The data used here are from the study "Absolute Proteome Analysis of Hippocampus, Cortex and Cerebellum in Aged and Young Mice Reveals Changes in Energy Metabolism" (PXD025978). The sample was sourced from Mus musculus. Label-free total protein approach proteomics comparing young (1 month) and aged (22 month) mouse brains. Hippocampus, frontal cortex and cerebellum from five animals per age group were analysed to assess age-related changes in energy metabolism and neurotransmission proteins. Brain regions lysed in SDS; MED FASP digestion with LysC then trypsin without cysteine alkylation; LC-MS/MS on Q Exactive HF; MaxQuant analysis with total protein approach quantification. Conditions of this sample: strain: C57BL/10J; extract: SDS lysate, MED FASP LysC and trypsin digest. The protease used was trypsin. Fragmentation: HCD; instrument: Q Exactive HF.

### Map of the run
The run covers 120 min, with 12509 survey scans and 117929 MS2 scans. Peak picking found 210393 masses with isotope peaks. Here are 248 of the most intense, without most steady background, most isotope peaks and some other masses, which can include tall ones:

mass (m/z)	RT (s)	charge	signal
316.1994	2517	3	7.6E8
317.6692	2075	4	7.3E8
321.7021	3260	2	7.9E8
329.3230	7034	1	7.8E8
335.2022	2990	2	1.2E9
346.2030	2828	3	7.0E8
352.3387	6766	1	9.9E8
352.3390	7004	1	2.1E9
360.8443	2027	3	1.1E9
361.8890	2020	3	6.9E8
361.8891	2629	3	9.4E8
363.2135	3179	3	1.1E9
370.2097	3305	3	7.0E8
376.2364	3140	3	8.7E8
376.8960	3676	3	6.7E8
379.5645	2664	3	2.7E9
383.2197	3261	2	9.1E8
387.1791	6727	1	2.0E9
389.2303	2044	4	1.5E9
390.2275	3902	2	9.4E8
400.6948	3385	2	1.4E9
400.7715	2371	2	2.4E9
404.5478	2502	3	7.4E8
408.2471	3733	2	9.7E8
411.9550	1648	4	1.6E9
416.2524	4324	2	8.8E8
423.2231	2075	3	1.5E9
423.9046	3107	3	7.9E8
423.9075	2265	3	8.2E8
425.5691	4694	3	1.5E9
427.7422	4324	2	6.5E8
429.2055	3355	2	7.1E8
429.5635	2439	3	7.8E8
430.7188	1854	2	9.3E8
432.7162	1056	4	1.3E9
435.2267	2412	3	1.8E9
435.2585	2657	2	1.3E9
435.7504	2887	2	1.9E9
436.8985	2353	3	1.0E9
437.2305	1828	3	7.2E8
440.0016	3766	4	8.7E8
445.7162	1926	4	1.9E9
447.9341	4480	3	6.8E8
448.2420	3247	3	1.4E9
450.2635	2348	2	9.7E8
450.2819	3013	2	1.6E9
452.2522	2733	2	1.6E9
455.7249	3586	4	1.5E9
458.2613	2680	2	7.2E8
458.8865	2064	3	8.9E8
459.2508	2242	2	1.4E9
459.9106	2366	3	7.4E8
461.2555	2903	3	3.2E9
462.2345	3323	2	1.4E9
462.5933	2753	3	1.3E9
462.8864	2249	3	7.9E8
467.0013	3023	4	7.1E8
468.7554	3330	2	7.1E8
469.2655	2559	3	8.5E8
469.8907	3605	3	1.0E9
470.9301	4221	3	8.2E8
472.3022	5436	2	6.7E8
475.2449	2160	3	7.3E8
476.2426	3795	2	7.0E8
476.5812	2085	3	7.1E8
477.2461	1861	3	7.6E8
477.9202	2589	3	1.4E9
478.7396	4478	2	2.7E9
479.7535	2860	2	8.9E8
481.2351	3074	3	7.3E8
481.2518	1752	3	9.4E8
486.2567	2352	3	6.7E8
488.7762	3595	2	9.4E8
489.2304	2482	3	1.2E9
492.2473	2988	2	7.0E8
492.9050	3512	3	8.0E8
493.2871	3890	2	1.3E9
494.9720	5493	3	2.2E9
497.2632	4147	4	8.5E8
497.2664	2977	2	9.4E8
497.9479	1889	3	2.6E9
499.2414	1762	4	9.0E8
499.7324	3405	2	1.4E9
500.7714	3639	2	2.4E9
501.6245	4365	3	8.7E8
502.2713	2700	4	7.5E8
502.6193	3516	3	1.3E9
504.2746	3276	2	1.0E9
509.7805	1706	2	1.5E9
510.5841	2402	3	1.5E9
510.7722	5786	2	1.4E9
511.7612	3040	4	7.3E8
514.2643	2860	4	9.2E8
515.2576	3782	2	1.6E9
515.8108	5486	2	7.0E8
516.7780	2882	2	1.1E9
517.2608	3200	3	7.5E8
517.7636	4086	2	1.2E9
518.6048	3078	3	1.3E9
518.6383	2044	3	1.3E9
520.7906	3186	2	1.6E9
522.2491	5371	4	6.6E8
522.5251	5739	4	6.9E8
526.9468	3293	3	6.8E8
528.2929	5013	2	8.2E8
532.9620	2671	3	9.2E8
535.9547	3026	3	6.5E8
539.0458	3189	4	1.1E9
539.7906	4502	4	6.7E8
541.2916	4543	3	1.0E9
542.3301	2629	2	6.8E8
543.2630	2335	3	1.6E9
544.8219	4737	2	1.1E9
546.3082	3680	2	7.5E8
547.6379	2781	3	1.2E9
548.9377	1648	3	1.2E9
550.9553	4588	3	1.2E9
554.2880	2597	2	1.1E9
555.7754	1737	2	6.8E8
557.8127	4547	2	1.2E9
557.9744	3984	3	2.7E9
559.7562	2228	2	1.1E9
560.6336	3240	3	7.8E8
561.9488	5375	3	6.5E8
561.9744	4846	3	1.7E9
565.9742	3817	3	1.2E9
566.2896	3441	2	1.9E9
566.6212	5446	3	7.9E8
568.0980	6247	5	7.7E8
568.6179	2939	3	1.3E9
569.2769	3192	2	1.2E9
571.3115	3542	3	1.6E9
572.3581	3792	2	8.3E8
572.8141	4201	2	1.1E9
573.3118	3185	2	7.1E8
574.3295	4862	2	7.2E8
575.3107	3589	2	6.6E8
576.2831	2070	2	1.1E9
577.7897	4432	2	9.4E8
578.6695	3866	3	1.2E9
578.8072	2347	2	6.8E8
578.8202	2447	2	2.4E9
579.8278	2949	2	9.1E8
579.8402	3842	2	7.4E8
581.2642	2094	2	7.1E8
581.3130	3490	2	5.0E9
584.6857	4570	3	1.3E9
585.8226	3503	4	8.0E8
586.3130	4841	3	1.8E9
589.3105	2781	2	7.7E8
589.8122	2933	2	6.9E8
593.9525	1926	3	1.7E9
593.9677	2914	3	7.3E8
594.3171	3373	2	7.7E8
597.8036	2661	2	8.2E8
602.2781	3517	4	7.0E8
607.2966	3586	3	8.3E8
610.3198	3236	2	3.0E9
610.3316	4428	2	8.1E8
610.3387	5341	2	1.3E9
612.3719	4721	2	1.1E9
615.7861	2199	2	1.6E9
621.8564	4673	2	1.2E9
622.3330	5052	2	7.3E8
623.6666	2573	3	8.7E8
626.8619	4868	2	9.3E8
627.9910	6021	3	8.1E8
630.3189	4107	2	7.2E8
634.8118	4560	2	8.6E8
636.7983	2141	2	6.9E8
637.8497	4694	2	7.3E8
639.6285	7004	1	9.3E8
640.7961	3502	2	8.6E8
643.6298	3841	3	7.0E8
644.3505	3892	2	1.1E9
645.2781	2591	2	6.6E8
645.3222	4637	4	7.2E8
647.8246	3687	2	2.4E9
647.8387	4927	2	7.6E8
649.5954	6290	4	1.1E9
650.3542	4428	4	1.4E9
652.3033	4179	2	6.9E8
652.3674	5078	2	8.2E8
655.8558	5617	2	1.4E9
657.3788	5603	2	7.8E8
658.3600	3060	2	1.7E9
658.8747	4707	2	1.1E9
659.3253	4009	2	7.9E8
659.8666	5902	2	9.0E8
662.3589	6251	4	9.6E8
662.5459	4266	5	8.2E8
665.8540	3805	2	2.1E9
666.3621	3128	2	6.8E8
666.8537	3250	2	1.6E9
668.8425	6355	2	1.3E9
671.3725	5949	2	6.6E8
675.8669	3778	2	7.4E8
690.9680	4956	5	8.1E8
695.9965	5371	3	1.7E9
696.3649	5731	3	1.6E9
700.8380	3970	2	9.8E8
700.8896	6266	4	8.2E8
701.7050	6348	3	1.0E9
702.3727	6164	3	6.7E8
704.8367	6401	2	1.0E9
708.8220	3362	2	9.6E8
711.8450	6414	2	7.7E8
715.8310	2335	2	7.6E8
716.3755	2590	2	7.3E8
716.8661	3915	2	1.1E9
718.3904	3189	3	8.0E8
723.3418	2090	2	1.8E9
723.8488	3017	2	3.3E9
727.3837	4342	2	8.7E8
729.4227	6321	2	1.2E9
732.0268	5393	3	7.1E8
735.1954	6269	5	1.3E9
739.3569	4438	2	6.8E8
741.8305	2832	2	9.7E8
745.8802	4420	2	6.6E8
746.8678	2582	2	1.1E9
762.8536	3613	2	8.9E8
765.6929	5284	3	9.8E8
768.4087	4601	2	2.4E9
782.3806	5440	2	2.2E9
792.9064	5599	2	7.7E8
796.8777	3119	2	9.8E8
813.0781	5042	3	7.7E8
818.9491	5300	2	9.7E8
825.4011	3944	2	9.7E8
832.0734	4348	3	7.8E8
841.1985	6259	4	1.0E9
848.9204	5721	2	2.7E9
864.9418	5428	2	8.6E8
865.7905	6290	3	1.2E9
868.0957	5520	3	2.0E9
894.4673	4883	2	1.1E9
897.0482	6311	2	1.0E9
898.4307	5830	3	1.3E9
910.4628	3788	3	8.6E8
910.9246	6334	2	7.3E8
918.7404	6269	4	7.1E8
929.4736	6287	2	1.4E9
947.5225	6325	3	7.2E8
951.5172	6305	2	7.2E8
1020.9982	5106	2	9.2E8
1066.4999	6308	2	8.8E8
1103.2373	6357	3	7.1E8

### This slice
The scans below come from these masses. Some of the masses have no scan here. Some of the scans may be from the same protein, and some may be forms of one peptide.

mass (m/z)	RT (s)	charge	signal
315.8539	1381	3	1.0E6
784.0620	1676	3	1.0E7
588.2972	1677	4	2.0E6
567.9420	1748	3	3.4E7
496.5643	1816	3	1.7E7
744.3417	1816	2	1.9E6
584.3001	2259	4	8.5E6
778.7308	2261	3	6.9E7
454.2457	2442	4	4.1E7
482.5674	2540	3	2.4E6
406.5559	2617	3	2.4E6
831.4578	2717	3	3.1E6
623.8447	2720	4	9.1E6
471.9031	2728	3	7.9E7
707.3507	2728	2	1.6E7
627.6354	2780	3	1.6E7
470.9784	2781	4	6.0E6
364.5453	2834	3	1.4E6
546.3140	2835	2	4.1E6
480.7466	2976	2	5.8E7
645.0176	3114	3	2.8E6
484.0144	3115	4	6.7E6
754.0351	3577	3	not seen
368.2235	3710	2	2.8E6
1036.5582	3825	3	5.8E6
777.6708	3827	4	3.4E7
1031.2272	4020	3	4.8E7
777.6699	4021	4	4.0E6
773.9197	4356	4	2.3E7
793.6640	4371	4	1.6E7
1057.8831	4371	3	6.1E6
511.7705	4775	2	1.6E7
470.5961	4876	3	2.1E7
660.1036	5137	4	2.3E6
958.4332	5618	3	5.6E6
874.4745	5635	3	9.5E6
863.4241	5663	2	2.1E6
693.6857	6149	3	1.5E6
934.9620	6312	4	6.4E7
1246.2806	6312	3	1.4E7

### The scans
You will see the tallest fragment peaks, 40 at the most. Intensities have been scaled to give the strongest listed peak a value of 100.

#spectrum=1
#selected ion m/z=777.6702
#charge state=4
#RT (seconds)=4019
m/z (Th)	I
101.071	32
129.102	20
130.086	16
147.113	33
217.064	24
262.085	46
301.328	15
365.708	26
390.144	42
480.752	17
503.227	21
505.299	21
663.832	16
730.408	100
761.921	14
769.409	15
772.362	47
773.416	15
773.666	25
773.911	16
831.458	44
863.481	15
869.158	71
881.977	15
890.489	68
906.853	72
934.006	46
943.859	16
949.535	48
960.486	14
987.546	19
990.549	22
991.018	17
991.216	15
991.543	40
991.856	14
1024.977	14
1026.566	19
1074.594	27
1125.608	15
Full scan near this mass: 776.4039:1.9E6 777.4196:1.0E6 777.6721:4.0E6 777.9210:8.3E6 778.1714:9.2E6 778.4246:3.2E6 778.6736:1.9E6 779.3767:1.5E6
Explained peaks:
147.113 y1 +K
505.299 y5
730.408 y7 +PQ
365.708 y7++
890.489 y16++
934.006 y17++ +S
990.549 y18++ +L
1074.594 y20++ +PA
831.458 y23+++ +SRT
869.158 y24+++ +L
906.853 y25+++ +L
949.535 y26+++ +Q
987.546 y27+++ +N
262.085 b2 +M(+15.99)N
390.144 b3 +Q
503.227 b4 +L
960.486 b8
480.752 b8++
1125.608 b20++
129.102 y1-H2O
130.086 y1-NH3
881.977 y16-NH3++
773.416 precursor-NH3++++
101.071 Q immonium
773.666 precursor-NH3++++ isotope
773.911 precursor-NH3++++ 2nd isotope
Proposed sequence: M(+15.99)NQLLSRTPALSPQRPLTTQQPQSGTLK 0.90

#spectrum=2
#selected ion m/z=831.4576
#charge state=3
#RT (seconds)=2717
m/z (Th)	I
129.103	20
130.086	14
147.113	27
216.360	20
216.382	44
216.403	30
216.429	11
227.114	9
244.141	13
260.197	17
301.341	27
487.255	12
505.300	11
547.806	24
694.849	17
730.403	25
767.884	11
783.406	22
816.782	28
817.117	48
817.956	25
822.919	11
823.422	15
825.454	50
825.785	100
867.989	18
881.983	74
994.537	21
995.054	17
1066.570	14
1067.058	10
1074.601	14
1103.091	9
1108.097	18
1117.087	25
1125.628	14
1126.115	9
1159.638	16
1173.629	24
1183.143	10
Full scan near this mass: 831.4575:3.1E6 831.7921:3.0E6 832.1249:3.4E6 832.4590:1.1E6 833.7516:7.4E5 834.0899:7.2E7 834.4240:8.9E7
Compared with scan 1, the neutral mass is about 615.30 Da lighter. Shared peaks include that scan's y1, y5, y7 and y20++. Shifted by that mass, divided by the ion's charge: scan 1's b20++ to 817.956 (b15++ here).
Explained peaks:
147.113 y1 +K
260.197 y2 +L
505.300 y5 +SGT
730.403 y7 +PQ
1074.601 y20++
244.141 b2 +SR
547.806 b10++
817.956 b15++
881.983 b16++ +Q
994.537 b18++ +PQ
1066.570 b20++ +SG
1117.087 b21++ +T
1173.629 b22++ +L
129.103 y1-H2O
130.086 y1-NH3
227.114 b2-NH3
1108.097 b21-H2O++
825.454 precursor-H2O+++
825.785 precursor-NH3+++
Proposed sequence: SRTPALSPQRPLTTQQPQSGTLK 0.90

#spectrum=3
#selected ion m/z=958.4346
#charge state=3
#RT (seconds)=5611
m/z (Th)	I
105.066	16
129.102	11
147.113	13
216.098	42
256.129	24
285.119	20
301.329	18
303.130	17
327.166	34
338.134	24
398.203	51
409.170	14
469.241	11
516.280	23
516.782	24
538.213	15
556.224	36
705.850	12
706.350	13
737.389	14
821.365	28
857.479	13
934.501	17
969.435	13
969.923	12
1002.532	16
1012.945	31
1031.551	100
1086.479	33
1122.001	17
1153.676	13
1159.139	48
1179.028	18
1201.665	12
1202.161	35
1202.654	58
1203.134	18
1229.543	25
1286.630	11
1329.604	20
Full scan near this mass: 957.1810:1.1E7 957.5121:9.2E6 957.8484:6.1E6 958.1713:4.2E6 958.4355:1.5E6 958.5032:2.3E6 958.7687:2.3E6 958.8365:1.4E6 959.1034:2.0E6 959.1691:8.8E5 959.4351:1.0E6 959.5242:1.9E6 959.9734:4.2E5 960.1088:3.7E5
Explained peaks:
147.113 y1 +K
969.435 y17++
1012.945 y18++ +S
1086.479 y19++ +F
1122.001 y20++ +A
1179.028 y21++ +N
1229.543 y22++ +T
1329.604 y24++ +SL
216.098 b2 +SQ
303.130 b3 +S
129.102 y1-H2O
285.119 b3-H2O
398.203 b4-H2O
Proposed sequence: SQSLTNAFSFSESSFFRSSANEDEAK 0.90

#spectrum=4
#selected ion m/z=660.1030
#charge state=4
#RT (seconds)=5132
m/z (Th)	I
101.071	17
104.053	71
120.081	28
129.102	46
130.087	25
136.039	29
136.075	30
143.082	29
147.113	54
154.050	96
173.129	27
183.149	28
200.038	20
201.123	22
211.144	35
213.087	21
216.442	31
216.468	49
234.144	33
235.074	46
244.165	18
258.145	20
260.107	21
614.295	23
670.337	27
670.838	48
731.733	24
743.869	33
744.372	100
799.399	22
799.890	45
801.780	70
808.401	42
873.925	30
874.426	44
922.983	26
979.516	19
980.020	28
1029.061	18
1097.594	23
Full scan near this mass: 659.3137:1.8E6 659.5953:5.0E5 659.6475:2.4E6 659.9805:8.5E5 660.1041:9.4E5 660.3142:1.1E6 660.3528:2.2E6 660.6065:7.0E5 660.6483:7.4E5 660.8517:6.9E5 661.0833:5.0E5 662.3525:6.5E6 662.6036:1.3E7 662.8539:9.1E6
Explained peaks:
147.113 y1 +K
234.144 y2 +S
731.733 y19+++
801.780 y21+++ +PL
235.074 b2 +SM(+15.99)
129.102 y1-H2O
130.087 y1-NH3
101.071 Q immonium
104.053 M immonium
Proposed sequence: SM(+15.99)PLIGEHQVEDRQLITDLVISK 0.60

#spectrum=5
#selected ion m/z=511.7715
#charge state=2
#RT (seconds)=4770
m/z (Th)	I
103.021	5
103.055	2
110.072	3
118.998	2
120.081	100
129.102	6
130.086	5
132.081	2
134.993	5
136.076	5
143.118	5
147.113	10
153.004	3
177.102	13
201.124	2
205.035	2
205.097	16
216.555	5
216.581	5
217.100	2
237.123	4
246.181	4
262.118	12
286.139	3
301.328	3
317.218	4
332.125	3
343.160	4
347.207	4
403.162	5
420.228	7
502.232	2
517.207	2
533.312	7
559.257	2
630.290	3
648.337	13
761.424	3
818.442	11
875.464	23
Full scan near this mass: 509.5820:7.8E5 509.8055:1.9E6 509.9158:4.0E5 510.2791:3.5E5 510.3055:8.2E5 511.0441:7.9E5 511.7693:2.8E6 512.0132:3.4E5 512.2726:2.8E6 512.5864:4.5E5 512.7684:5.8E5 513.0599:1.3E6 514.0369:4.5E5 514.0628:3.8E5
Explained peaks:
147.113 y1 +K
246.181 y2 +V
317.218 y3 +A
420.228 y4 +C
533.312 y5 +I
648.337 y6 +D
761.424 y7 +L
818.442 y8 +G
875.464 y9 +G
205.097 b2 +FG
262.118 b3 +G
129.102 y1-H2O
130.086 y1-NH3
177.102 a2
217.100 internal IC
286.139 internal GLD
332.125 internal DIC
343.160 internal GGLD
403.162 internal DICA
120.081 F immonium
Proposed sequence: FGGLDICAVK 0.99

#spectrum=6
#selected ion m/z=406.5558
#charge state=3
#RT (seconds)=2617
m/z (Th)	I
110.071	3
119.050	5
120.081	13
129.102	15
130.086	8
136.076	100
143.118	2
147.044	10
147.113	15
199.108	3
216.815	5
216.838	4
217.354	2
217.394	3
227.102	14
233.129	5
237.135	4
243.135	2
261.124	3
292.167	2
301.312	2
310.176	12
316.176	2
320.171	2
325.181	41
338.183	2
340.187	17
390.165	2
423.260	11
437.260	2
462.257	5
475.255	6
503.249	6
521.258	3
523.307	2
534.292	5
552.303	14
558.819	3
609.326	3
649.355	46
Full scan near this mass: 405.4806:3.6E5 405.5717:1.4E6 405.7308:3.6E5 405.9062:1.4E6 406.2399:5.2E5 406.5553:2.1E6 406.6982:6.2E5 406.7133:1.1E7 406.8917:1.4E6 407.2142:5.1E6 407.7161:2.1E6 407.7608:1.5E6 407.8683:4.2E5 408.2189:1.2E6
Explained peaks: none made
Proposed sequence: unknown

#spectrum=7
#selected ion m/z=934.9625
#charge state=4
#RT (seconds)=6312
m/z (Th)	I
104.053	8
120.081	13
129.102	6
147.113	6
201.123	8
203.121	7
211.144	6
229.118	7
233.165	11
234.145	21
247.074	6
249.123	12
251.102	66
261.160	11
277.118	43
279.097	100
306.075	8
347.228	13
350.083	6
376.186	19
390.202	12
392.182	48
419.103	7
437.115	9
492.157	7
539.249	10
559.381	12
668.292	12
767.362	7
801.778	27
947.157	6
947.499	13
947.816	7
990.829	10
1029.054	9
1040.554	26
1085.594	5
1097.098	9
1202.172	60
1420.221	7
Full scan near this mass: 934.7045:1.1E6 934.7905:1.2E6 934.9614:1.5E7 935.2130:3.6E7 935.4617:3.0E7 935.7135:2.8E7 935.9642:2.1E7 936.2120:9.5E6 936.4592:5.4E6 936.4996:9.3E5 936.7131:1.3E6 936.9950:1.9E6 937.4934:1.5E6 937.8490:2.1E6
Explained peaks:
147.113 y1 +K
234.145 y2 +S
347.228 y3 +I
559.381 y5 +LV
1040.554 y18++
1097.098 y19++ +I
1202.172 y21++ +PL
801.778 y21+++
1420.221 y25++
947.157 y25+++
990.829 y26+++ +M
279.097 b2 +DY
392.182 b3 +I
539.249 b4 +F
668.292 b5 +E
767.362 b6 +V
129.102 y1-H2O
251.102 a2
201.123 internal IS
211.144 internal PL
229.118 internal EV
233.165 internal IF-CO
247.074 internal MD
249.123 internal FE-CO
261.160 internal IF
277.118 internal FE
306.075 internal DCS
350.083 internal MDC
376.186 internal FEV
390.202 internal IFE
437.115 internal MDCS
104.053 M immonium
120.081 F immonium
947.499 y25+++ isotope
Proposed sequence: DYIFEVMDCSMPLIGEHQVEDRQLITDLVISK 0.90

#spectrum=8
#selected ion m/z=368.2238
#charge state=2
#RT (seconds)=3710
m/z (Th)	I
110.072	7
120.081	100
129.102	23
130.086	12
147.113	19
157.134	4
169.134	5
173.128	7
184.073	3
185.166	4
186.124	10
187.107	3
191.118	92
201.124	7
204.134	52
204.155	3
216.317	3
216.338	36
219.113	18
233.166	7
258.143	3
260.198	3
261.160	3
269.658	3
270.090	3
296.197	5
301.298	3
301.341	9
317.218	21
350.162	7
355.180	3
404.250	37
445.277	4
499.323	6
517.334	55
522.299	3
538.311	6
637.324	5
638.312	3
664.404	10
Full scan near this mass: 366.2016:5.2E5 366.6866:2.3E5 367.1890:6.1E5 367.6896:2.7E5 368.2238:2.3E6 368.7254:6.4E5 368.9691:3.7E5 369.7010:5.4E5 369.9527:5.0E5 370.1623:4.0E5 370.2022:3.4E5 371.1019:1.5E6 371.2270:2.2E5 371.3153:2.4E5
Explained peaks:
147.113 y1 +K
204.134 y2 +G
317.218 y3 +L
404.250 y4 +S
517.334 y5 +L
664.404 y6 +F
219.113 b2 +AF
129.102 y1-H2O
130.086 y1-NH3
186.124 y2-H2O
187.107 y2-NH3
499.323 y5-H2O
191.118 a2
173.128 internal LS-CO
201.124 internal LS
233.166 internal FL-CO
258.143 internal SLG
261.160 internal FL
120.081 F immonium
Proposed sequence: AFLSLGK 0.99

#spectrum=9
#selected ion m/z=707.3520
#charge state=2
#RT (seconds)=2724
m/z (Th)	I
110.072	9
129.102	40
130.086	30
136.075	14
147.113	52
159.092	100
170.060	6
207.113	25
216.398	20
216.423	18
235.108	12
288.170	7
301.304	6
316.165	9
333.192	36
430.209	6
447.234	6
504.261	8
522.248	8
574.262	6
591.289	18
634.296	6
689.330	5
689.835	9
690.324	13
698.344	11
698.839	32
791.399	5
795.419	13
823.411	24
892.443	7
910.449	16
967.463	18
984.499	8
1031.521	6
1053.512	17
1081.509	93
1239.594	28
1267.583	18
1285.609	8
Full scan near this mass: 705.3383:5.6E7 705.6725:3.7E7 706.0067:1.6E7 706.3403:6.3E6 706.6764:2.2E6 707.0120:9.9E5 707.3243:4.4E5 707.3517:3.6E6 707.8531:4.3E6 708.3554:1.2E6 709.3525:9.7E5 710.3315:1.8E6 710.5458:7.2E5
Explained peaks:
147.113 y1 +K
333.192 y2 +W
447.234 y3 +N
504.261 y4 +G
591.289 y5 +S
791.399 y7 +SI
892.443 y8 +T
235.108 b2 +AY
522.248 b4 +MR
823.411 b7 +TSI
910.449 b8 +S
967.463 b9 +G
1081.509 b10 +N
1267.583 b11 +W
634.296 b11++
129.102 y1-H2O
130.086 y1-NH3
316.165 y2-NH3
430.209 y3-NH3
574.262 y5-NH3
1031.521 y9-NH3
207.113 a2
795.419 a7
1053.512 a10
1239.594 a11
698.344 precursor-H2O++
698.839 precursor-NH3++
136.075 Y immonium
159.092 W immonium
Proposed sequence: AYMRTSISGNWK 0.99

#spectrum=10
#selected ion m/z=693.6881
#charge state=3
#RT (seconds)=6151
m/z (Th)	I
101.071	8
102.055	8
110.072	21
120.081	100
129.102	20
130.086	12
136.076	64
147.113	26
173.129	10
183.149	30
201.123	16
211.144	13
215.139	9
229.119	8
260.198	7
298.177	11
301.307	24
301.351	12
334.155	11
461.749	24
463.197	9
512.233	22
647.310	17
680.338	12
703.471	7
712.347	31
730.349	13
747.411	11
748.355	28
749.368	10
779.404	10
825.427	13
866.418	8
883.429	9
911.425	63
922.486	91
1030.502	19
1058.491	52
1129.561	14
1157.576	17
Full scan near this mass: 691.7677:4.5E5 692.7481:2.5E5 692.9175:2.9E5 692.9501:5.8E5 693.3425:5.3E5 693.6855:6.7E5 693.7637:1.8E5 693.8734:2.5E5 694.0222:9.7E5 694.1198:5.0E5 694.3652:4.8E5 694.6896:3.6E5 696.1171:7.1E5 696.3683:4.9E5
Explained peaks:
147.113 y1 +K
512.233 y4 +SYD
712.347 y6 +SI
825.427 y7 +I
922.486 y8 +P
461.749 y8++
647.310 b5
748.355 b6 +T
911.425 b7 +Y
1058.491 b8 +F
1157.576 b9 +V
129.102 y1-H2O
130.086 y1-NH3
730.349 b6-H2O
883.429 a7
1030.502 a8
1129.561 a9
173.129 internal IS-CO
183.149 internal PI-CO
201.123 internal IS
211.144 internal PI
229.119 internal EV
298.177 internal PIS
102.055 E immonium
120.081 F immonium
136.076 Y immonium
Proposed sequence: REVFDTYFVPISISYDK 0.99

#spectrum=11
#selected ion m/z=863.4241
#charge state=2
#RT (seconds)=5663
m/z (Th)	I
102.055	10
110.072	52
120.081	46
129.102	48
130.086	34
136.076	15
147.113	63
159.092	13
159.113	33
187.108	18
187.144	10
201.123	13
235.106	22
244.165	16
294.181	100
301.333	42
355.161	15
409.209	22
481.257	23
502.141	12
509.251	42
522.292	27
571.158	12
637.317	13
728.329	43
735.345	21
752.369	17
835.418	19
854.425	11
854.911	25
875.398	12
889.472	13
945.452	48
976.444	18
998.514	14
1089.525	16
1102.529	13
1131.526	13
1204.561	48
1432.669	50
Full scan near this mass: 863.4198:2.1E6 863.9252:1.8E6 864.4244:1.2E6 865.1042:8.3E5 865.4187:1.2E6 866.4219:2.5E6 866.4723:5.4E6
Explained peaks:
147.113 y1 +K
294.181 y2 +F
409.209 y3 +D
522.292 y4 +L
637.317 y5 +D
998.514 y8 +FTI
728.329 b6
875.398 b7 +F
976.444 b8 +T
1089.525 b9 +I
1204.561 b10 +D
1432.669 b12 +LD
129.102 y1-H2O
130.086 y1-NH3
854.425 precursor-H2O++
854.911 precursor-NH3++
120.081 F immonium
Proposed sequence: NNRDLDFTIDLDFK 0.99

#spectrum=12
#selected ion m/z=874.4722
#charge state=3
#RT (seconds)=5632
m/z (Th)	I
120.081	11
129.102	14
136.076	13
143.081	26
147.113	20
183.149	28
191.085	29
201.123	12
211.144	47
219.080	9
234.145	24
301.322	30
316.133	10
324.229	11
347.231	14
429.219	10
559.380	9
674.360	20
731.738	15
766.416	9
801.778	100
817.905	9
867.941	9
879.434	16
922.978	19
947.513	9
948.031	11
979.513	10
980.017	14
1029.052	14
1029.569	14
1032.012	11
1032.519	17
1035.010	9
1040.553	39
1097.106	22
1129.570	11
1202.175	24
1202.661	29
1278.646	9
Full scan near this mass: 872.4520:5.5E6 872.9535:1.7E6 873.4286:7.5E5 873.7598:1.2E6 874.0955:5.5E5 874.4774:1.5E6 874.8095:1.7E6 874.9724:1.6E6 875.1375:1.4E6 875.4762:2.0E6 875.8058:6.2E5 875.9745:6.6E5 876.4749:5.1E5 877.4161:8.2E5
Relative to scan 7, this peptide measures about 1115.43 Da lighter. Shared peaks include that scan's y1, y2, y3, y5, y18++, y19++, y21++ and y21+++.
Explained peaks:
147.113 y1 +K
234.145 y2 +S
347.231 y3 +I
559.380 y5 +LV
947.513 y16++
1040.553 y18++ +GE
1097.106 y19++ +I
1202.175 y21++ +PL
801.778 y21+++
219.080 b2 +SM
316.133 b3 +P
429.219 b4 +L
1032.012 b18++
129.102 y1-H2O
1129.570 b20-NH3++
191.085 a2
324.229 internal PLI
1032.519 b18++ isotope
Proposed sequence: SMPLIGEHQVEDRQLITDLVISK 0.90

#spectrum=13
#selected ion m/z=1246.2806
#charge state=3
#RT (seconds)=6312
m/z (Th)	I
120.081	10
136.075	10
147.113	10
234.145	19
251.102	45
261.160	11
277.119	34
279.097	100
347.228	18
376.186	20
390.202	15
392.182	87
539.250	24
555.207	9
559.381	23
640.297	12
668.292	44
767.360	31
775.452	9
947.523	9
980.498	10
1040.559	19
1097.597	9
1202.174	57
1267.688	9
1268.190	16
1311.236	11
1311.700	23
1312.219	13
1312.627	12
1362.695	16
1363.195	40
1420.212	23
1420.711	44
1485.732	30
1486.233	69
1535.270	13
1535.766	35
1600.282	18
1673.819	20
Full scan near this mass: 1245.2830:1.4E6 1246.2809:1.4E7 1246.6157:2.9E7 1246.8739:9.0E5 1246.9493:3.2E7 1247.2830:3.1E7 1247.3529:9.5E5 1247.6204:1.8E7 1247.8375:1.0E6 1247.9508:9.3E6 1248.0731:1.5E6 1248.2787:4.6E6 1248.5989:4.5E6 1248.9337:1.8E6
Same neutral mass as scan 7, in a different charge state and at about the same time. The peaks in common include scan 7's b6, y1, y2, y3, y5, y18++, y21++ and y25++.
Explained peaks:
147.113 y1 +K
234.145 y2 +S
347.228 y3 +I
559.381 y5 +LV
775.452 y7 +TD
947.523 y16++
1040.559 y18++ +GE
1202.174 y21++ +PLI
1267.688 y22++ +M
1362.695 y24++ +CS
1420.212 y25++ +D
1485.732 y26++ +M
1535.270 y27++ +V
279.097 b2 +DY
392.182 b3 +I
539.250 b4 +F
668.292 b5 +E
767.360 b6 +V
251.102 a2
640.297 a5
261.160 internal IF
277.119 internal FE
376.186 internal FEV
390.202 internal IFE
120.081 F immonium
136.075 Y immonium
1268.190 y22++ isotope
1363.195 y24++ isotope
1420.711 y25++ isotope
1486.233 y26++ isotope
1535.766 y27++ isotope
Proposed sequence: DYIFEVMDCSMPLIGEHQVEDRQLITDLVISK 0.99

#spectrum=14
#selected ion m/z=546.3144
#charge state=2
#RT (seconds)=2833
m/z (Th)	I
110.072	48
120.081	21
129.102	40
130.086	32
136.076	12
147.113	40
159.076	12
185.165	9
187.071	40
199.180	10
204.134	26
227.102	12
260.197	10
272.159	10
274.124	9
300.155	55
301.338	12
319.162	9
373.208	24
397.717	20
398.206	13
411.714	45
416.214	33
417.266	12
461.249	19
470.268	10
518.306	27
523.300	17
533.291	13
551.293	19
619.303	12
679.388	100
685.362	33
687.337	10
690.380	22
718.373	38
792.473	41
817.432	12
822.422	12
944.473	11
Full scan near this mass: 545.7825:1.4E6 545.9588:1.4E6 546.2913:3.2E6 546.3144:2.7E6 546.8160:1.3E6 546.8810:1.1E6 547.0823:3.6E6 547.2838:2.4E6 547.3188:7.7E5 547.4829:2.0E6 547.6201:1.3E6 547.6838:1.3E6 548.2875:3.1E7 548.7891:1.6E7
Explained peaks:
147.113 y1 +K
523.300 y4 +YGR
679.388 y6 +GV
792.473 y7 +I
187.071 b2 +DA
300.155 b3 +L
129.102 y1-H2O
130.086 y1-NH3
159.076 a2
272.159 a3
136.076 Y immonium
Proposed sequence: DALIGVYGRK 0.99

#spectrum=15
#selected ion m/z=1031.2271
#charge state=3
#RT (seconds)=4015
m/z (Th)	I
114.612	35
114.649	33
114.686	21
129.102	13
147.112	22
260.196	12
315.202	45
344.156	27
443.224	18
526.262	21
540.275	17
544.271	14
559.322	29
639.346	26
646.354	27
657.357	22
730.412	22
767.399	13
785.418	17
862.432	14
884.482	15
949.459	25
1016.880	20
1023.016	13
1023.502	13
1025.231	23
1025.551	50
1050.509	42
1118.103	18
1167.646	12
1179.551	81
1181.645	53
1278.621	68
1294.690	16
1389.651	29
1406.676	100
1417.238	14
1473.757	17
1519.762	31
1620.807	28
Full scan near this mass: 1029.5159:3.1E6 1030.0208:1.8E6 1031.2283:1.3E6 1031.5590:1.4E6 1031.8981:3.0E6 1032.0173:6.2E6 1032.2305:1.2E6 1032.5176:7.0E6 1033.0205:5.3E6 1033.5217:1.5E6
Relative to scan 2, this peptide measures about 599.31 Da heavier. Recurring here: scan 2's y1, y2 and y7. Shifted by that mass, divided by the ion's charge: that scan's b16++ to 1181.645 (b21++ here).
Explained peaks:
147.112 y1 +K
260.196 y2 +L
730.412 y7
1181.645 b21++
129.102 y1-H2O
1294.690 b12-H2O
1025.231 precursor-H2O+++
1025.551 precursor-NH3+++
Proposed sequence: MNQLLSRTPALSPQRPLTTQQPQSGTLK 0.60
Probably co-isolated: VTGGQTIQVETSSESPFPAK, 2+, precursor 1032.02. Ions: y3 315.202, b5 443.224, b6 544.271, y5 559.322, y6 646.354, b7 657.357, b8 785.418, y8 862.432, b9 884.482, y9 949.459, y10 1050.509, y11 1179.551, y12 1278.621, y13 1406.676, y14 1519.762, y15 1620.807

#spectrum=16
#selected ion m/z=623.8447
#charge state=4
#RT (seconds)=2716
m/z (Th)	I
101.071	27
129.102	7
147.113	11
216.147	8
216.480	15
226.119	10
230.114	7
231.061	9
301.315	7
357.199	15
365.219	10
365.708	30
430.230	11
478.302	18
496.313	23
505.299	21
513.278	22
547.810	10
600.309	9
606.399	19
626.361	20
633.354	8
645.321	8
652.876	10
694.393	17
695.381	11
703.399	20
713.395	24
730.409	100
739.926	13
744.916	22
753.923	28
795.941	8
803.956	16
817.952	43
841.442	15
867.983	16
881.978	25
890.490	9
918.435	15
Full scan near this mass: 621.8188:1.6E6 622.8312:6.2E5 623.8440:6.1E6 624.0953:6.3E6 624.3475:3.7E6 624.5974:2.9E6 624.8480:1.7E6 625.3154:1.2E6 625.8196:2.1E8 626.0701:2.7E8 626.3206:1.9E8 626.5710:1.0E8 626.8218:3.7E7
The same neutral mass as scan 2, at another charge and at about the same time. Shared peaks include scan 2's b10++, b15++, b16++, y1, y5 and y7.
Explained peaks:
147.113 y1 +K
505.299 y5
633.354 y6 +Q
730.409 y7 +P
365.708 y7++
890.490 y16++
513.278 b5
626.361 b6 +L
713.395 b7 +S
357.199 b7++
547.810 b10++ +PQR
652.876 b12++ +PL
703.399 b13++ +T
753.923 b14++ +T
817.952 b15++ +Q
881.978 b16++ +Q
129.102 y1-H2O
841.442 y8-NH3
695.381 b7-H2O
694.393 b13-H2O++
744.916 b14-H2O++
216.147 a2
226.119 internal PQ
230.114 internal TQ
101.071 Q immonium
Proposed sequence: SRTPALSPQRPLTTQQPQSGTLK 0.99

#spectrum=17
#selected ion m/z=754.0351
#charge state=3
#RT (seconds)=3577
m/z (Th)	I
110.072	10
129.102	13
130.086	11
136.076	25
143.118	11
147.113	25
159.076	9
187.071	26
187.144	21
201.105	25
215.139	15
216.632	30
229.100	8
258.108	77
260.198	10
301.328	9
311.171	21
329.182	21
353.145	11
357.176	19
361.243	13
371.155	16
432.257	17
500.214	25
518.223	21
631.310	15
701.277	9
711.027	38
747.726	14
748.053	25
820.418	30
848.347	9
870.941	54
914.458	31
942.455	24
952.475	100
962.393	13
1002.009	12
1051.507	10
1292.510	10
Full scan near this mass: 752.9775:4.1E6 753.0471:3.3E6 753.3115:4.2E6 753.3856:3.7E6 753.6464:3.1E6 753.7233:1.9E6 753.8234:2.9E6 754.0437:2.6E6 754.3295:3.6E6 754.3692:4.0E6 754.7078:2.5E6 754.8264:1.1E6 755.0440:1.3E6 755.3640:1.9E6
Explained peaks:
147.113 y1 +K
260.198 y2 +L
361.243 y3 +T
820.418 y14++
870.941 y15++ +T
952.475 y16++ +Y
1002.009 y17++ +V
187.071 b2 +AD
258.108 b3 +A
357.176 b4 +V
129.102 y1-H2O
130.086 y1-NH3
159.076 a2
329.182 a4
187.144 internal TL-CO
215.139 internal TL
136.076 Y immonium
Proposed sequence: ADAVYTGLNTRSQETYETLK 0.90

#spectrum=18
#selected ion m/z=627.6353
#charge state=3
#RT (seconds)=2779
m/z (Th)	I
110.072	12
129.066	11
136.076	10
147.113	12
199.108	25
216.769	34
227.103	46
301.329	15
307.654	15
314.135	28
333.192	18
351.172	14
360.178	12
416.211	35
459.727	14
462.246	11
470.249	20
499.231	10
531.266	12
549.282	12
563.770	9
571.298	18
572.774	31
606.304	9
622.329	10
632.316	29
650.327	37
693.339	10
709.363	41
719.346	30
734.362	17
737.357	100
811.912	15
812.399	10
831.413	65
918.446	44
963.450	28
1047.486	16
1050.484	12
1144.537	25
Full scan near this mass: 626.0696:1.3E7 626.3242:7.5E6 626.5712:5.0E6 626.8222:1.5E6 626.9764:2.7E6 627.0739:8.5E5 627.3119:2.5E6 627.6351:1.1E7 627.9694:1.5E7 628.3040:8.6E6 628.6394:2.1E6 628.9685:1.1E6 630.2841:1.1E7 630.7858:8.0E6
Explained peaks:
147.113 y1 +K
333.192 y2 +W
470.249 y3 +H
571.298 y4 +T
734.362 y5 +Y
831.413 y6 +P
416.211 y6++
918.446 y7 +S
459.727 y7++
1047.486 y8 +E
1144.537 y9 +P
572.774 y9++
462.246 b4
549.282 b5 +S
650.327 b6 +T
737.357 b7 +S
963.450 b9 +PE
1050.484 b10 +S
563.770 y9-H2O++
531.266 b5-H2O
632.316 b6-H2O
719.346 b7-H2O
360.178 b7-H2O++
622.329 a6
709.363 a7
199.108 internal PE-CO
227.103 internal PE
314.135 internal SPE
499.231 internal PYTH
110.072 H immonium
136.076 Y immonium
Proposed sequence: RTGFSTSPESPYTHWK 0.99

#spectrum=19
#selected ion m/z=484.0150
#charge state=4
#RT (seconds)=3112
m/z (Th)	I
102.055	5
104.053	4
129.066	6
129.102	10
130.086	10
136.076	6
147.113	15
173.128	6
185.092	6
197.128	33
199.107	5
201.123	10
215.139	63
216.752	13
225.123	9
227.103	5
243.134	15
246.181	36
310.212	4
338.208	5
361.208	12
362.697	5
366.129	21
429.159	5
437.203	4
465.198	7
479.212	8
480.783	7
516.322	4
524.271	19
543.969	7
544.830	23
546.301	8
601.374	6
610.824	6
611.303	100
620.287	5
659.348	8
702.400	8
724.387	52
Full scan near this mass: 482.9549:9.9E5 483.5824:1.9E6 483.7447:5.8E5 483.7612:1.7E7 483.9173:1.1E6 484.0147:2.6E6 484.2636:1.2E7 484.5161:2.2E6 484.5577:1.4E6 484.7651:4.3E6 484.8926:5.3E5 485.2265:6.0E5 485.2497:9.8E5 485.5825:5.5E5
Explained peaks:
147.113 y1 +K
516.322 y9++
544.830 y10++ +G
601.374 y11++ +L
702.400 y13++ +SD
543.969 y15+++ +PE
129.102 y1-H2O
130.086 y1-NH3
185.092 b2-H2O
102.055 E immonium
Proposed sequence: TTTPESDLGTLRLTSGRK 0.90
Probably co-isolated: EIISYDVK, 2+, precursor 483.76. Ions: b2 243.134, y2 246.181, y3 361.208, y4 524.271, y5 611.303, y6 724.387

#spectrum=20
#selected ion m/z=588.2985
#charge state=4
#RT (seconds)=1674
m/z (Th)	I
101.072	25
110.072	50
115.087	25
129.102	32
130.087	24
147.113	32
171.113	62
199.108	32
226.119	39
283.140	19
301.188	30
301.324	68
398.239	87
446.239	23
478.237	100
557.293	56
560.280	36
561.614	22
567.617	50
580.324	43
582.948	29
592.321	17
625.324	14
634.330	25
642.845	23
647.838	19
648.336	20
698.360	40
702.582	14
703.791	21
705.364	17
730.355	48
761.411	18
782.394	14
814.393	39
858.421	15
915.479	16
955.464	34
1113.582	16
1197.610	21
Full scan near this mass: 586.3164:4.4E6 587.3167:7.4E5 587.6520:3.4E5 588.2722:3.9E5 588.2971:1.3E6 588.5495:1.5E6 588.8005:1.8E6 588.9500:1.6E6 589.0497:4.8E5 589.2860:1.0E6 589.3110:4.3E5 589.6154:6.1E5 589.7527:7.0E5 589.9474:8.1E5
Explained peaks:
147.113 y1 +K
301.188 y3 +PG
398.239 y4 +P
730.355 y7 +GM(+15.99)Q
858.421 y8 +Q
955.464 y9 +P
478.237 y9++
199.108 b2 +TP
580.324 b5 +PQR
1113.582 b11
557.293 b11++
634.330 b13++ +PG
698.360 b14++ +Q
129.102 y1-H2O
130.087 y1-NH3
446.239 y9-CH4SO++
625.324 b13-H2O++
171.113 a2
226.119 internal PQ
283.140 internal PQG
101.072 Q immonium
Proposed sequence: TPPQRPPPQGGPGQPQGM(+15.99)QPPGK 0.90

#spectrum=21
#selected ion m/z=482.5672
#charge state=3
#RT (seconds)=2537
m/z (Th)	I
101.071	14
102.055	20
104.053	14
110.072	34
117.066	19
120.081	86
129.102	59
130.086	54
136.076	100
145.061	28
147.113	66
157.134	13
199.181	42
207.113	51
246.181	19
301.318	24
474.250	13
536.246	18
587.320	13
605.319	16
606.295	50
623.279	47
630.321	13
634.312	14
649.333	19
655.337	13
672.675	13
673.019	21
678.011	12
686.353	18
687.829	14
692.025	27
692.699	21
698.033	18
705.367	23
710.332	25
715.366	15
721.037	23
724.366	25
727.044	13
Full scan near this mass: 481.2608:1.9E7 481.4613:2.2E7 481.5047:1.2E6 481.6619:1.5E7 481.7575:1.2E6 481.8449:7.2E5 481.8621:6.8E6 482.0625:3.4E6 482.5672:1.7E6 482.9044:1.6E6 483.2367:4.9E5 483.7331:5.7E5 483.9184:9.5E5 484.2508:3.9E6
Compared with scan 9, the neutral mass is about 31.99 Da heavier. Shared peaks include that scan's y1. Moved by the same mass: scan 9's y4 to 536.246, y5 to 623.279.
Explained peaks:
147.113 y1 +K
536.246 y4 +GNW(+31.99)
623.279 y5 +S
606.295 y10++
687.829 y11++ +Y
710.332 b6
129.102 y1-H2O
130.086 y1-NH3
207.113 a2
104.053 M immonium
136.076 Y immonium
Proposed sequence: AYMRTSISGNW(+31.99)K 0.85

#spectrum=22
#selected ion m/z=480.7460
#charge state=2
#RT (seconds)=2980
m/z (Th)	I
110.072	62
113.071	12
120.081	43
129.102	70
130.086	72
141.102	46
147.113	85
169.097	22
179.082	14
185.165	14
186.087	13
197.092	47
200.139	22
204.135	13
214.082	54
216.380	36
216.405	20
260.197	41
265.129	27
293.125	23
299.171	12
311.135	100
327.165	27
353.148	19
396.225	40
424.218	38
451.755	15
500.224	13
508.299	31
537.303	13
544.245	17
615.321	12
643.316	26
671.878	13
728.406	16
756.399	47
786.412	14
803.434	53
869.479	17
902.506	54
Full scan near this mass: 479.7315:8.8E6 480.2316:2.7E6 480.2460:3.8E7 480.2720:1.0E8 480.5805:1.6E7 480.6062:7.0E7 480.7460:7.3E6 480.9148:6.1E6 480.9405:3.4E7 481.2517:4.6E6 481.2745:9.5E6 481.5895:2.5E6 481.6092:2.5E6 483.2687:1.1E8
Explained peaks: none made
Proposed sequence: not identified

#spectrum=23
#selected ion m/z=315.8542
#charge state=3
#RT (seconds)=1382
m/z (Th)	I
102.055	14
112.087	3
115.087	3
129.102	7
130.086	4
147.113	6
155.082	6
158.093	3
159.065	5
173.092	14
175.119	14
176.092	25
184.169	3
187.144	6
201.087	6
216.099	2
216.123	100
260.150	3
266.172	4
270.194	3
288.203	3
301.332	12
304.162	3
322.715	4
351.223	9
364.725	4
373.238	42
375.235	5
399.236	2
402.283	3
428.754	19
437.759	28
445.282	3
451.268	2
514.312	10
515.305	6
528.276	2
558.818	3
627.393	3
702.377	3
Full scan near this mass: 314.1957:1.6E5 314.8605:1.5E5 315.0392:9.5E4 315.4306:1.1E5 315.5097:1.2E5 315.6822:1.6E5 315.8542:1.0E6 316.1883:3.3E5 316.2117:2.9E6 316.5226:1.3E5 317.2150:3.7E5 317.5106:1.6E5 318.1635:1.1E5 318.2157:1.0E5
Explained peaks:
175.119 y1 +R
288.203 y2 +L
375.235 y3 +S
266.172 y4++ +R
322.715 y5++ +I
373.238 y6++ +T
437.759 y7++ +E
201.087 b2 +AE
158.093 y1-NH3
270.194 y2-H2O
514.312 y4-NH3
627.393 y5-NH3
364.725 y6-NH3++
428.754 y7-H2O++
173.092 a2
102.055 E immonium
112.087 R-NH3 immonium
Proposed sequence: AETIRSLR 0.99

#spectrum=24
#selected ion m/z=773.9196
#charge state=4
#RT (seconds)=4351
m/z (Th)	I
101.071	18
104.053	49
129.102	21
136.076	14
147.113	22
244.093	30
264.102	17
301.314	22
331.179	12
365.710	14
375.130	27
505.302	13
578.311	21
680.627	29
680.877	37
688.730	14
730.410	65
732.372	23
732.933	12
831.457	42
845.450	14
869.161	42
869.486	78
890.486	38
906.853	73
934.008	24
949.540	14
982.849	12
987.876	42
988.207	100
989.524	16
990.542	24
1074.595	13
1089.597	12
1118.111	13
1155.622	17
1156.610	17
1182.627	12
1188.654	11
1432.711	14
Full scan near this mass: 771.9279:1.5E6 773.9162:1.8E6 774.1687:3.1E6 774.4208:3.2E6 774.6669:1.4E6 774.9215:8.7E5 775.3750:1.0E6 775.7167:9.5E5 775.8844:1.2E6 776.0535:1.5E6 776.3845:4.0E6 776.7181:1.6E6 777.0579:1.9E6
Against scan 1, this peptide measures about 15.00 Da lighter. Shared peaks include scan 1's y16++, y17++, y18++, y20++, y23+++, y24+++, y25+++ and y26+++. Shifted by that mass, divided by the ion's charge: scan 1's b20++ to 1118.111.
Explained peaks:
147.113 y1 +K
505.302 y5
730.410 y7 +PQ
365.710 y7++
890.486 y16++
934.008 y17++ +S
990.542 y18++ +L
1074.595 y20++ +PA
831.457 y23+++ +SRT
869.161 y24+++ +L
906.853 y25+++ +L
949.540 y26+++ +Q
987.876 y27+++ +N(+0.98)
375.130 b3 +MN(+0.98)Q
1118.111 b20++
982.849 b27+++
129.102 y1-H2O
244.093 internal N(+0.98)Q
101.071 Q immonium
104.053 M immonium
988.207 y27+++ isotope
Proposed sequence: MN(+0.98)QLLSRTPALSPQRPLTTQQPQSGTLK 0.85

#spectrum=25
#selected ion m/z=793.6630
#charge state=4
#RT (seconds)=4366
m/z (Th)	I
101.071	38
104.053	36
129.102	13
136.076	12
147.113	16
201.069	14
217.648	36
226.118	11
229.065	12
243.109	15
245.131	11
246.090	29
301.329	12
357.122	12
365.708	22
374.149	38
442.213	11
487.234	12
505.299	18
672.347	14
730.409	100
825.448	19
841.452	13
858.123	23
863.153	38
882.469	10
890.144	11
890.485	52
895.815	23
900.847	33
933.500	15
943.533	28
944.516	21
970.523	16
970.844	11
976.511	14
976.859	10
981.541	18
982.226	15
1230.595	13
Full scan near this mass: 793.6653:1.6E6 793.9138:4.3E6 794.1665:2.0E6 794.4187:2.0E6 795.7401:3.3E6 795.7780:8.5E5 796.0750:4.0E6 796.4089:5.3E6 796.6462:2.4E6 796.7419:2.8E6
Compared with scan 1, the neutral mass is about 63.97 Da heavier. The peaks in common include scan 1's y1, y5, y7, y7++ and y16++.
Explained peaks:
147.113 y1 +K
505.299 y5
730.409 y7 +PQ
365.708 y7++
890.485 y16++
858.123 y23+++
895.815 y24+++ +L
933.500 y25+++ +L
246.090 b2 +MN
374.149 b3 +Q
487.234 b4 +L
129.102 y1-H2O
841.452 y8-NH3
981.541 y18-H3PO4++
229.065 b2-NH3
357.122 b3-NH3
825.448 b7-H2O
943.533 b17-H3PO4++
226.118 internal PQ
243.109 internal NQ
101.071 Q immonium
104.053 M immonium
Proposed sequence: MNQLLSRTPALS(+79.97)PQRPLTTQQPQSGTLK 0.75 / MNQLLSRT(+79.97)PALSPQRPLTTQQPQSGTLK 0.05
The site of the modification is ambiguous.

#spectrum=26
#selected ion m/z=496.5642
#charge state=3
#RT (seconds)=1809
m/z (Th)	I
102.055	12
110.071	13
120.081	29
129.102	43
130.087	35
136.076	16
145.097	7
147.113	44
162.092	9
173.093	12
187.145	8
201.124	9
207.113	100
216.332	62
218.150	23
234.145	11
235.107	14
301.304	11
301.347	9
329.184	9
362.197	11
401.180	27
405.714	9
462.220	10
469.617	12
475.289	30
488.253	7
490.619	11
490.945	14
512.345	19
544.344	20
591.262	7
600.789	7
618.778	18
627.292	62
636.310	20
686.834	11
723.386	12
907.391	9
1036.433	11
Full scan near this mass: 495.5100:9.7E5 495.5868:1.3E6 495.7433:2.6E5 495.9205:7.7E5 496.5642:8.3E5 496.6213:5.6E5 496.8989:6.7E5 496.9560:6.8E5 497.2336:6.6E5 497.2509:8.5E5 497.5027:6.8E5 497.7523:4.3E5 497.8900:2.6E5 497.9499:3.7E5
Explained peaks:
147.113 y1 +K
218.150 y2 +A
462.220 y4 +DE
591.262 y5 +E
627.292 y11++
235.107 b2 +SF
129.102 y1-H2O
130.087 y1-NH3
201.124 y2-NH3
329.184 y3-H2O
618.778 y11-NH3++
207.113 a2
102.055 E immonium
120.081 F immonium
Proposed sequence: SFFRSSANEDEAK 0.90

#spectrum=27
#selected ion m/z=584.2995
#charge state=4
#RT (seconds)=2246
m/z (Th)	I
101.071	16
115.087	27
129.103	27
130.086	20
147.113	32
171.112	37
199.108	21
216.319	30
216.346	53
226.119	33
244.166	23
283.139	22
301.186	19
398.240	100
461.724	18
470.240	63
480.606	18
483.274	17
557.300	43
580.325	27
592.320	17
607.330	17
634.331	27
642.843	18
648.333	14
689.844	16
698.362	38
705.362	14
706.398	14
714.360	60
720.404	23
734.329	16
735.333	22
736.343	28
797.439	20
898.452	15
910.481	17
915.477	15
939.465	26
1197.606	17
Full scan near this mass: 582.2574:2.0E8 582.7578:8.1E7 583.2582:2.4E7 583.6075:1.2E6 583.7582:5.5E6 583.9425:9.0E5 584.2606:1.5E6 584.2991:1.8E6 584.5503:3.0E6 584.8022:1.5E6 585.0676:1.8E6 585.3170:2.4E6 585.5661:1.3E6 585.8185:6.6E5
Relative to scan 20, the neutral mass is about 16.00 Da lighter. The peaks in common include that scan's b2, b5, b11++, b13++, b14++, y1, y3 and y4. Shifted by that mass, divided by the ion's charge: that scan's y7 to 714.360, y9 to 939.465, y9++ to 470.240.
Explained peaks:
147.113 y1 +K
301.186 y3 +PG
398.240 y4 +P
714.360 y7 +GMQ
939.465 y9 +PQ
470.240 y9++
199.108 b2 +TP
580.325 b5 +PQR
557.300 b11++
634.331 b13++ +PG
698.362 b14++ +Q
129.103 y1-H2O
130.086 y1-NH3
461.724 y9-NH3++
689.844 b14-NH3++
171.112 a2
226.119 internal PQ
283.139 internal PQG
101.071 Q immonium
Proposed sequence: TPPQRPPPQGGPGQPQGMQPPGK 0.90

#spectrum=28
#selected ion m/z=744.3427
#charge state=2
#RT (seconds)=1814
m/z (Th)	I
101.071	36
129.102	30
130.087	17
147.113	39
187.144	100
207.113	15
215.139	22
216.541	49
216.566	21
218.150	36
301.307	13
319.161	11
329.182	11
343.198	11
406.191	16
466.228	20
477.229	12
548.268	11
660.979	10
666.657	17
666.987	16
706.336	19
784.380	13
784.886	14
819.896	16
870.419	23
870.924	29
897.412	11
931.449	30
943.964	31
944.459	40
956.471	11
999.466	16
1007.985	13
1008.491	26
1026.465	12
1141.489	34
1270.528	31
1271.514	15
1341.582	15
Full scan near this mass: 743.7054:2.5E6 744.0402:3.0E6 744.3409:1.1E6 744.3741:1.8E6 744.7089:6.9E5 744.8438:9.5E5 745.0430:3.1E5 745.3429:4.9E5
Explained peaks:
147.113 y1 +K
218.150 y2 +A
897.412 b8
1026.465 b9 +E
1141.489 b10 +D
1270.528 b11 +E
1341.582 b12 +A
129.102 y1-H2O
130.087 y1-NH3
329.182 y3-H2O
207.113 a2
Proposed sequence: SFFRSSANEDEAK 0.90

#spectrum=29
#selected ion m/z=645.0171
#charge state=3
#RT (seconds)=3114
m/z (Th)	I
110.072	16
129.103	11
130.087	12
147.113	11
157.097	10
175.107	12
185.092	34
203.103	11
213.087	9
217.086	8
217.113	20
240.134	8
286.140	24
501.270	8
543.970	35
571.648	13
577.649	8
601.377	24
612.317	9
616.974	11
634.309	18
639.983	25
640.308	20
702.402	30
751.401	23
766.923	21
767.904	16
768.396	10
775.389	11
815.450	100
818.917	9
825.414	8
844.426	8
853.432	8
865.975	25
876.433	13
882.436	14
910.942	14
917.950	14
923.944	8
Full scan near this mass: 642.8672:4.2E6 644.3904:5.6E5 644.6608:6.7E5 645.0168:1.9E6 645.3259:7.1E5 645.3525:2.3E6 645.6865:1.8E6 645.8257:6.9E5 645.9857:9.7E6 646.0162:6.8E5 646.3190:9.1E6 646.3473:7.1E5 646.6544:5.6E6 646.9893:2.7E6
The same neutral mass as scan 19, in a different charge state and at about the same time. Shared peaks include that scan's y1, y11++, y13++ and y15+++.
Explained peaks:
147.113 y1 +K
601.377 y11++
702.402 y13++ +SD
766.923 y14++ +E
815.450 y15++ +P
543.970 y15+++
865.975 y16++ +T
577.649 y16+++
203.103 b2 +TT
129.103 y1-H2O
130.087 y1-NH3
185.092 b2-H2O
286.140 b3-H2O
175.107 a2
Proposed sequence: TTTPESDLGTLRLTSGRK 0.90

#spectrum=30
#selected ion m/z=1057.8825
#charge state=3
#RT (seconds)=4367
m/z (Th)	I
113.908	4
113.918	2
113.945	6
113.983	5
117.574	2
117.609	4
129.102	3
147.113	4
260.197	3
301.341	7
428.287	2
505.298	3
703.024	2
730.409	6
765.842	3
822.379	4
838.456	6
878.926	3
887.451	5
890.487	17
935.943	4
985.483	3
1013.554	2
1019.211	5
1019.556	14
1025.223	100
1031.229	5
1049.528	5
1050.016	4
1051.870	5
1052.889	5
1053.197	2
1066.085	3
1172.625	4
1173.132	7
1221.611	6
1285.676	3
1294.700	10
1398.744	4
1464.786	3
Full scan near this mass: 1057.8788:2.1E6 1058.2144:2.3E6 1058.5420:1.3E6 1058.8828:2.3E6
Explained peaks:
147.113 y1 +K
260.197 y2 +L
505.298 y5 +SGT
730.409 y7 +PQ
1398.744 y13
890.487 y16++ +PQR
887.451 b15++
1221.611 b21++
129.102 y1-H2O
1294.700 b12-H3PO4
838.456 b15-H3PO4++
878.926 b15-NH3++
1172.625 b21-H3PO4++
1025.223 precursor-H3PO4+++
1051.870 precursor-H2O+++
1173.132 b21-H3PO4++ isotope
Proposed sequence: MNQLLSRTPALS(+79.97)PQRPLTTQQPQSGTLK 0.35 / MNQLLSRT(+79.97)PALSPQRPLTTQQPQSGTLK 0.10 / MNQLLS(+79.97)RTPALSPQRPLTTQQPQSGTLK 0.05
The site of the modification is ambiguous.

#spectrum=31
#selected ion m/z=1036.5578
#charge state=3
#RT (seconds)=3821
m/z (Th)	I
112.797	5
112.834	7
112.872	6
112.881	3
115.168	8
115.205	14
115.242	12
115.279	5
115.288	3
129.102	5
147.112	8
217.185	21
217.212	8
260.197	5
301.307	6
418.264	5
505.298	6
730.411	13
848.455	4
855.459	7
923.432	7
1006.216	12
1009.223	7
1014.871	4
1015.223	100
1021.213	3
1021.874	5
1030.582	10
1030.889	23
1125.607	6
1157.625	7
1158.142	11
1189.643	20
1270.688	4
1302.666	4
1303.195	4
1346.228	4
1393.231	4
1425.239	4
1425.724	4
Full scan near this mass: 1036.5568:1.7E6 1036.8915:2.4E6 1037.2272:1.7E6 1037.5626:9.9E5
Same neutral mass as scan 1, at another charge, but 3 min earlier. Shared peaks include scan 1's b20++, y1, y5 and y7.
Explained peaks:
147.112 y1 +K
260.197 y2 +L
418.264 y4 +GT
505.298 y5 +S
730.411 y7 +PQ
855.459 b15++
1125.607 b20++
1189.643 b21++ +Q
129.102 y1-H2O
1015.223 precursor-CH4SO+++
1030.889 precursor-NH3+++
Proposed sequence: M(+15.99)NQLLSRTPALSPQRPLTTQQPQSGTLK 0.90

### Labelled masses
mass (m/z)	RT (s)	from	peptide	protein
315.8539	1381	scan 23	AETIRSLR	Syn2 (or a close relative)
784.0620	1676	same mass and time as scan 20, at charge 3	TPPQRPPPQGGPGQPQGM(+15.99)QPPGK	Syn2
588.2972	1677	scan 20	TPPQRPPPQGGPGQPQGM(+15.99)QPPGK	Syn2
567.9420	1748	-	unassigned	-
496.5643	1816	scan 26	SFFRSSANEDEAK	Syn2
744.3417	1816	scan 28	SFFRSSANEDEAK	Syn2
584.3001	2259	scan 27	TPPQRPPPQGGPGQPQGMQPPGK	Syn2
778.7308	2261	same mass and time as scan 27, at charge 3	TPPQRPPPQGGPGQPQGMQPPGK	Syn2
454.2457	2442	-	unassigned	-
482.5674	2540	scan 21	AYMRTSISGNW(+31.99)K	Syn2 (or a close relative)
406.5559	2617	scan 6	unassigned	-
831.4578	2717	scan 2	SRTPALSPQRPLTTQQPQSGTLK	Syn2
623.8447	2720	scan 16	SRTPALSPQRPLTTQQPQSGTLK	Syn2
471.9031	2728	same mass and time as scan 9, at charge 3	AYMRTSISGNWK	Syn2 (or a close relative)
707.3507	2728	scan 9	AYMRTSISGNWK	Syn2 (or a close relative)
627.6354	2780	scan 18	RTGFSTSPESPYTHWK	Prmt1
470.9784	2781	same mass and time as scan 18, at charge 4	RTGFSTSPESPYTHWK	Prmt1
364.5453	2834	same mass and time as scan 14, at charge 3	DALIGVYGRK	Tenm3
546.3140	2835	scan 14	DALIGVYGRK	Tenm3
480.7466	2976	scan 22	unassigned	-
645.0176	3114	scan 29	TTTPESDLGTLRLTSGRK	Tenm3
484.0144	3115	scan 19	TTTPESDLGTLRLTSGRK	Tenm3
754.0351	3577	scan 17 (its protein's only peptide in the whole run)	ADAVYTGLNTRSQETYETLK	Fcer1g (rests on one peptide)
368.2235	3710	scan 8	AFLSLGK	Tenm3
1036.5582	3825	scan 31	M(+15.99)NQLLSRTPALSPQRPLTTQQPQSGTLK	Syn2
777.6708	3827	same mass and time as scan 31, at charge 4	M(+15.99)NQLLSRTPALSPQRPLTTQQPQSGTLK	Syn2
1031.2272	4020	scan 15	MNQLLSRTPALSPQRPLTTQQPQSGTLK (uncertain)	Syn2, if the peptide is right
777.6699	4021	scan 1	M(+15.99)NQLLSRTPALSPQRPLTTQQPQSGTLK	Syn2
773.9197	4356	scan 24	MN(+0.98)QLLSRTPALSPQRPLTTQQPQSGTLK	Syn2
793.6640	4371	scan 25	MNQLLSRTPALS(+79.97)PQRPLTTQQPQSGTLK (uncertain)	Syn2, if the peptide is right
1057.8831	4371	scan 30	MNQLLSRTPALS(+79.97)PQRPLTTQQPQSGTLK (only a guess)	Syn2, if the peptide is right
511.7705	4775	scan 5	FGGLDICAVK	Syn2 (or a close relative)
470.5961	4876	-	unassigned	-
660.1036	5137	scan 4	SM(+15.99)PLIGEHQVEDRQLITDLVISK (uncertain)	Syn2, if the peptide is right
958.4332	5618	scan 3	SQSLTNAFSFSESSFFRSSANEDEAK	Syn2
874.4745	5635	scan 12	SMPLIGEHQVEDRQLITDLVISK	Syn2
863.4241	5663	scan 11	NNRDLDFTIDLDFK	Prmt1
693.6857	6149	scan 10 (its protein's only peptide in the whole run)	REVFDTYFVPISISYDK	Gnpat (rests on one peptide)
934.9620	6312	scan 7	DYIFEVMDCSMPLIGEHQVEDRQLITDLVISK	Syn2
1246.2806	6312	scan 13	DYIFEVMDCSMPLIGEHQVEDRQLITDLVISK	Syn2

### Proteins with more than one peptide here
- Scans 1, 2, 3, 5, 7, 9, 12, 13, 16, 20, 21, 23, 24, 26, 27, 28 and 31: 10 peptides of Synapsin-2 (Syn2, Q64332). These scans cover residues 326-337, 365-374, 383-442, 449-471 and 544-577 of its 586 residues. 3 of the peptides could also come from a close relative. Scans 4, 15, 25 and 30 may belong here too.
- Scans 8, 14, 19 and 29: 3 peptides of Teneurin-3 (Tenm3, Q9WTS6). These scans cover residues 425-434, 2479-2485 and 2568-2585 of its 2715 residues.
- Scans 11 and 18: 2 peptides of Protein arginine N-methyltransferase 1 (Prmt1, Q9JIF0). These scans cover residues 298-313 and 343-356 of its 371 residues.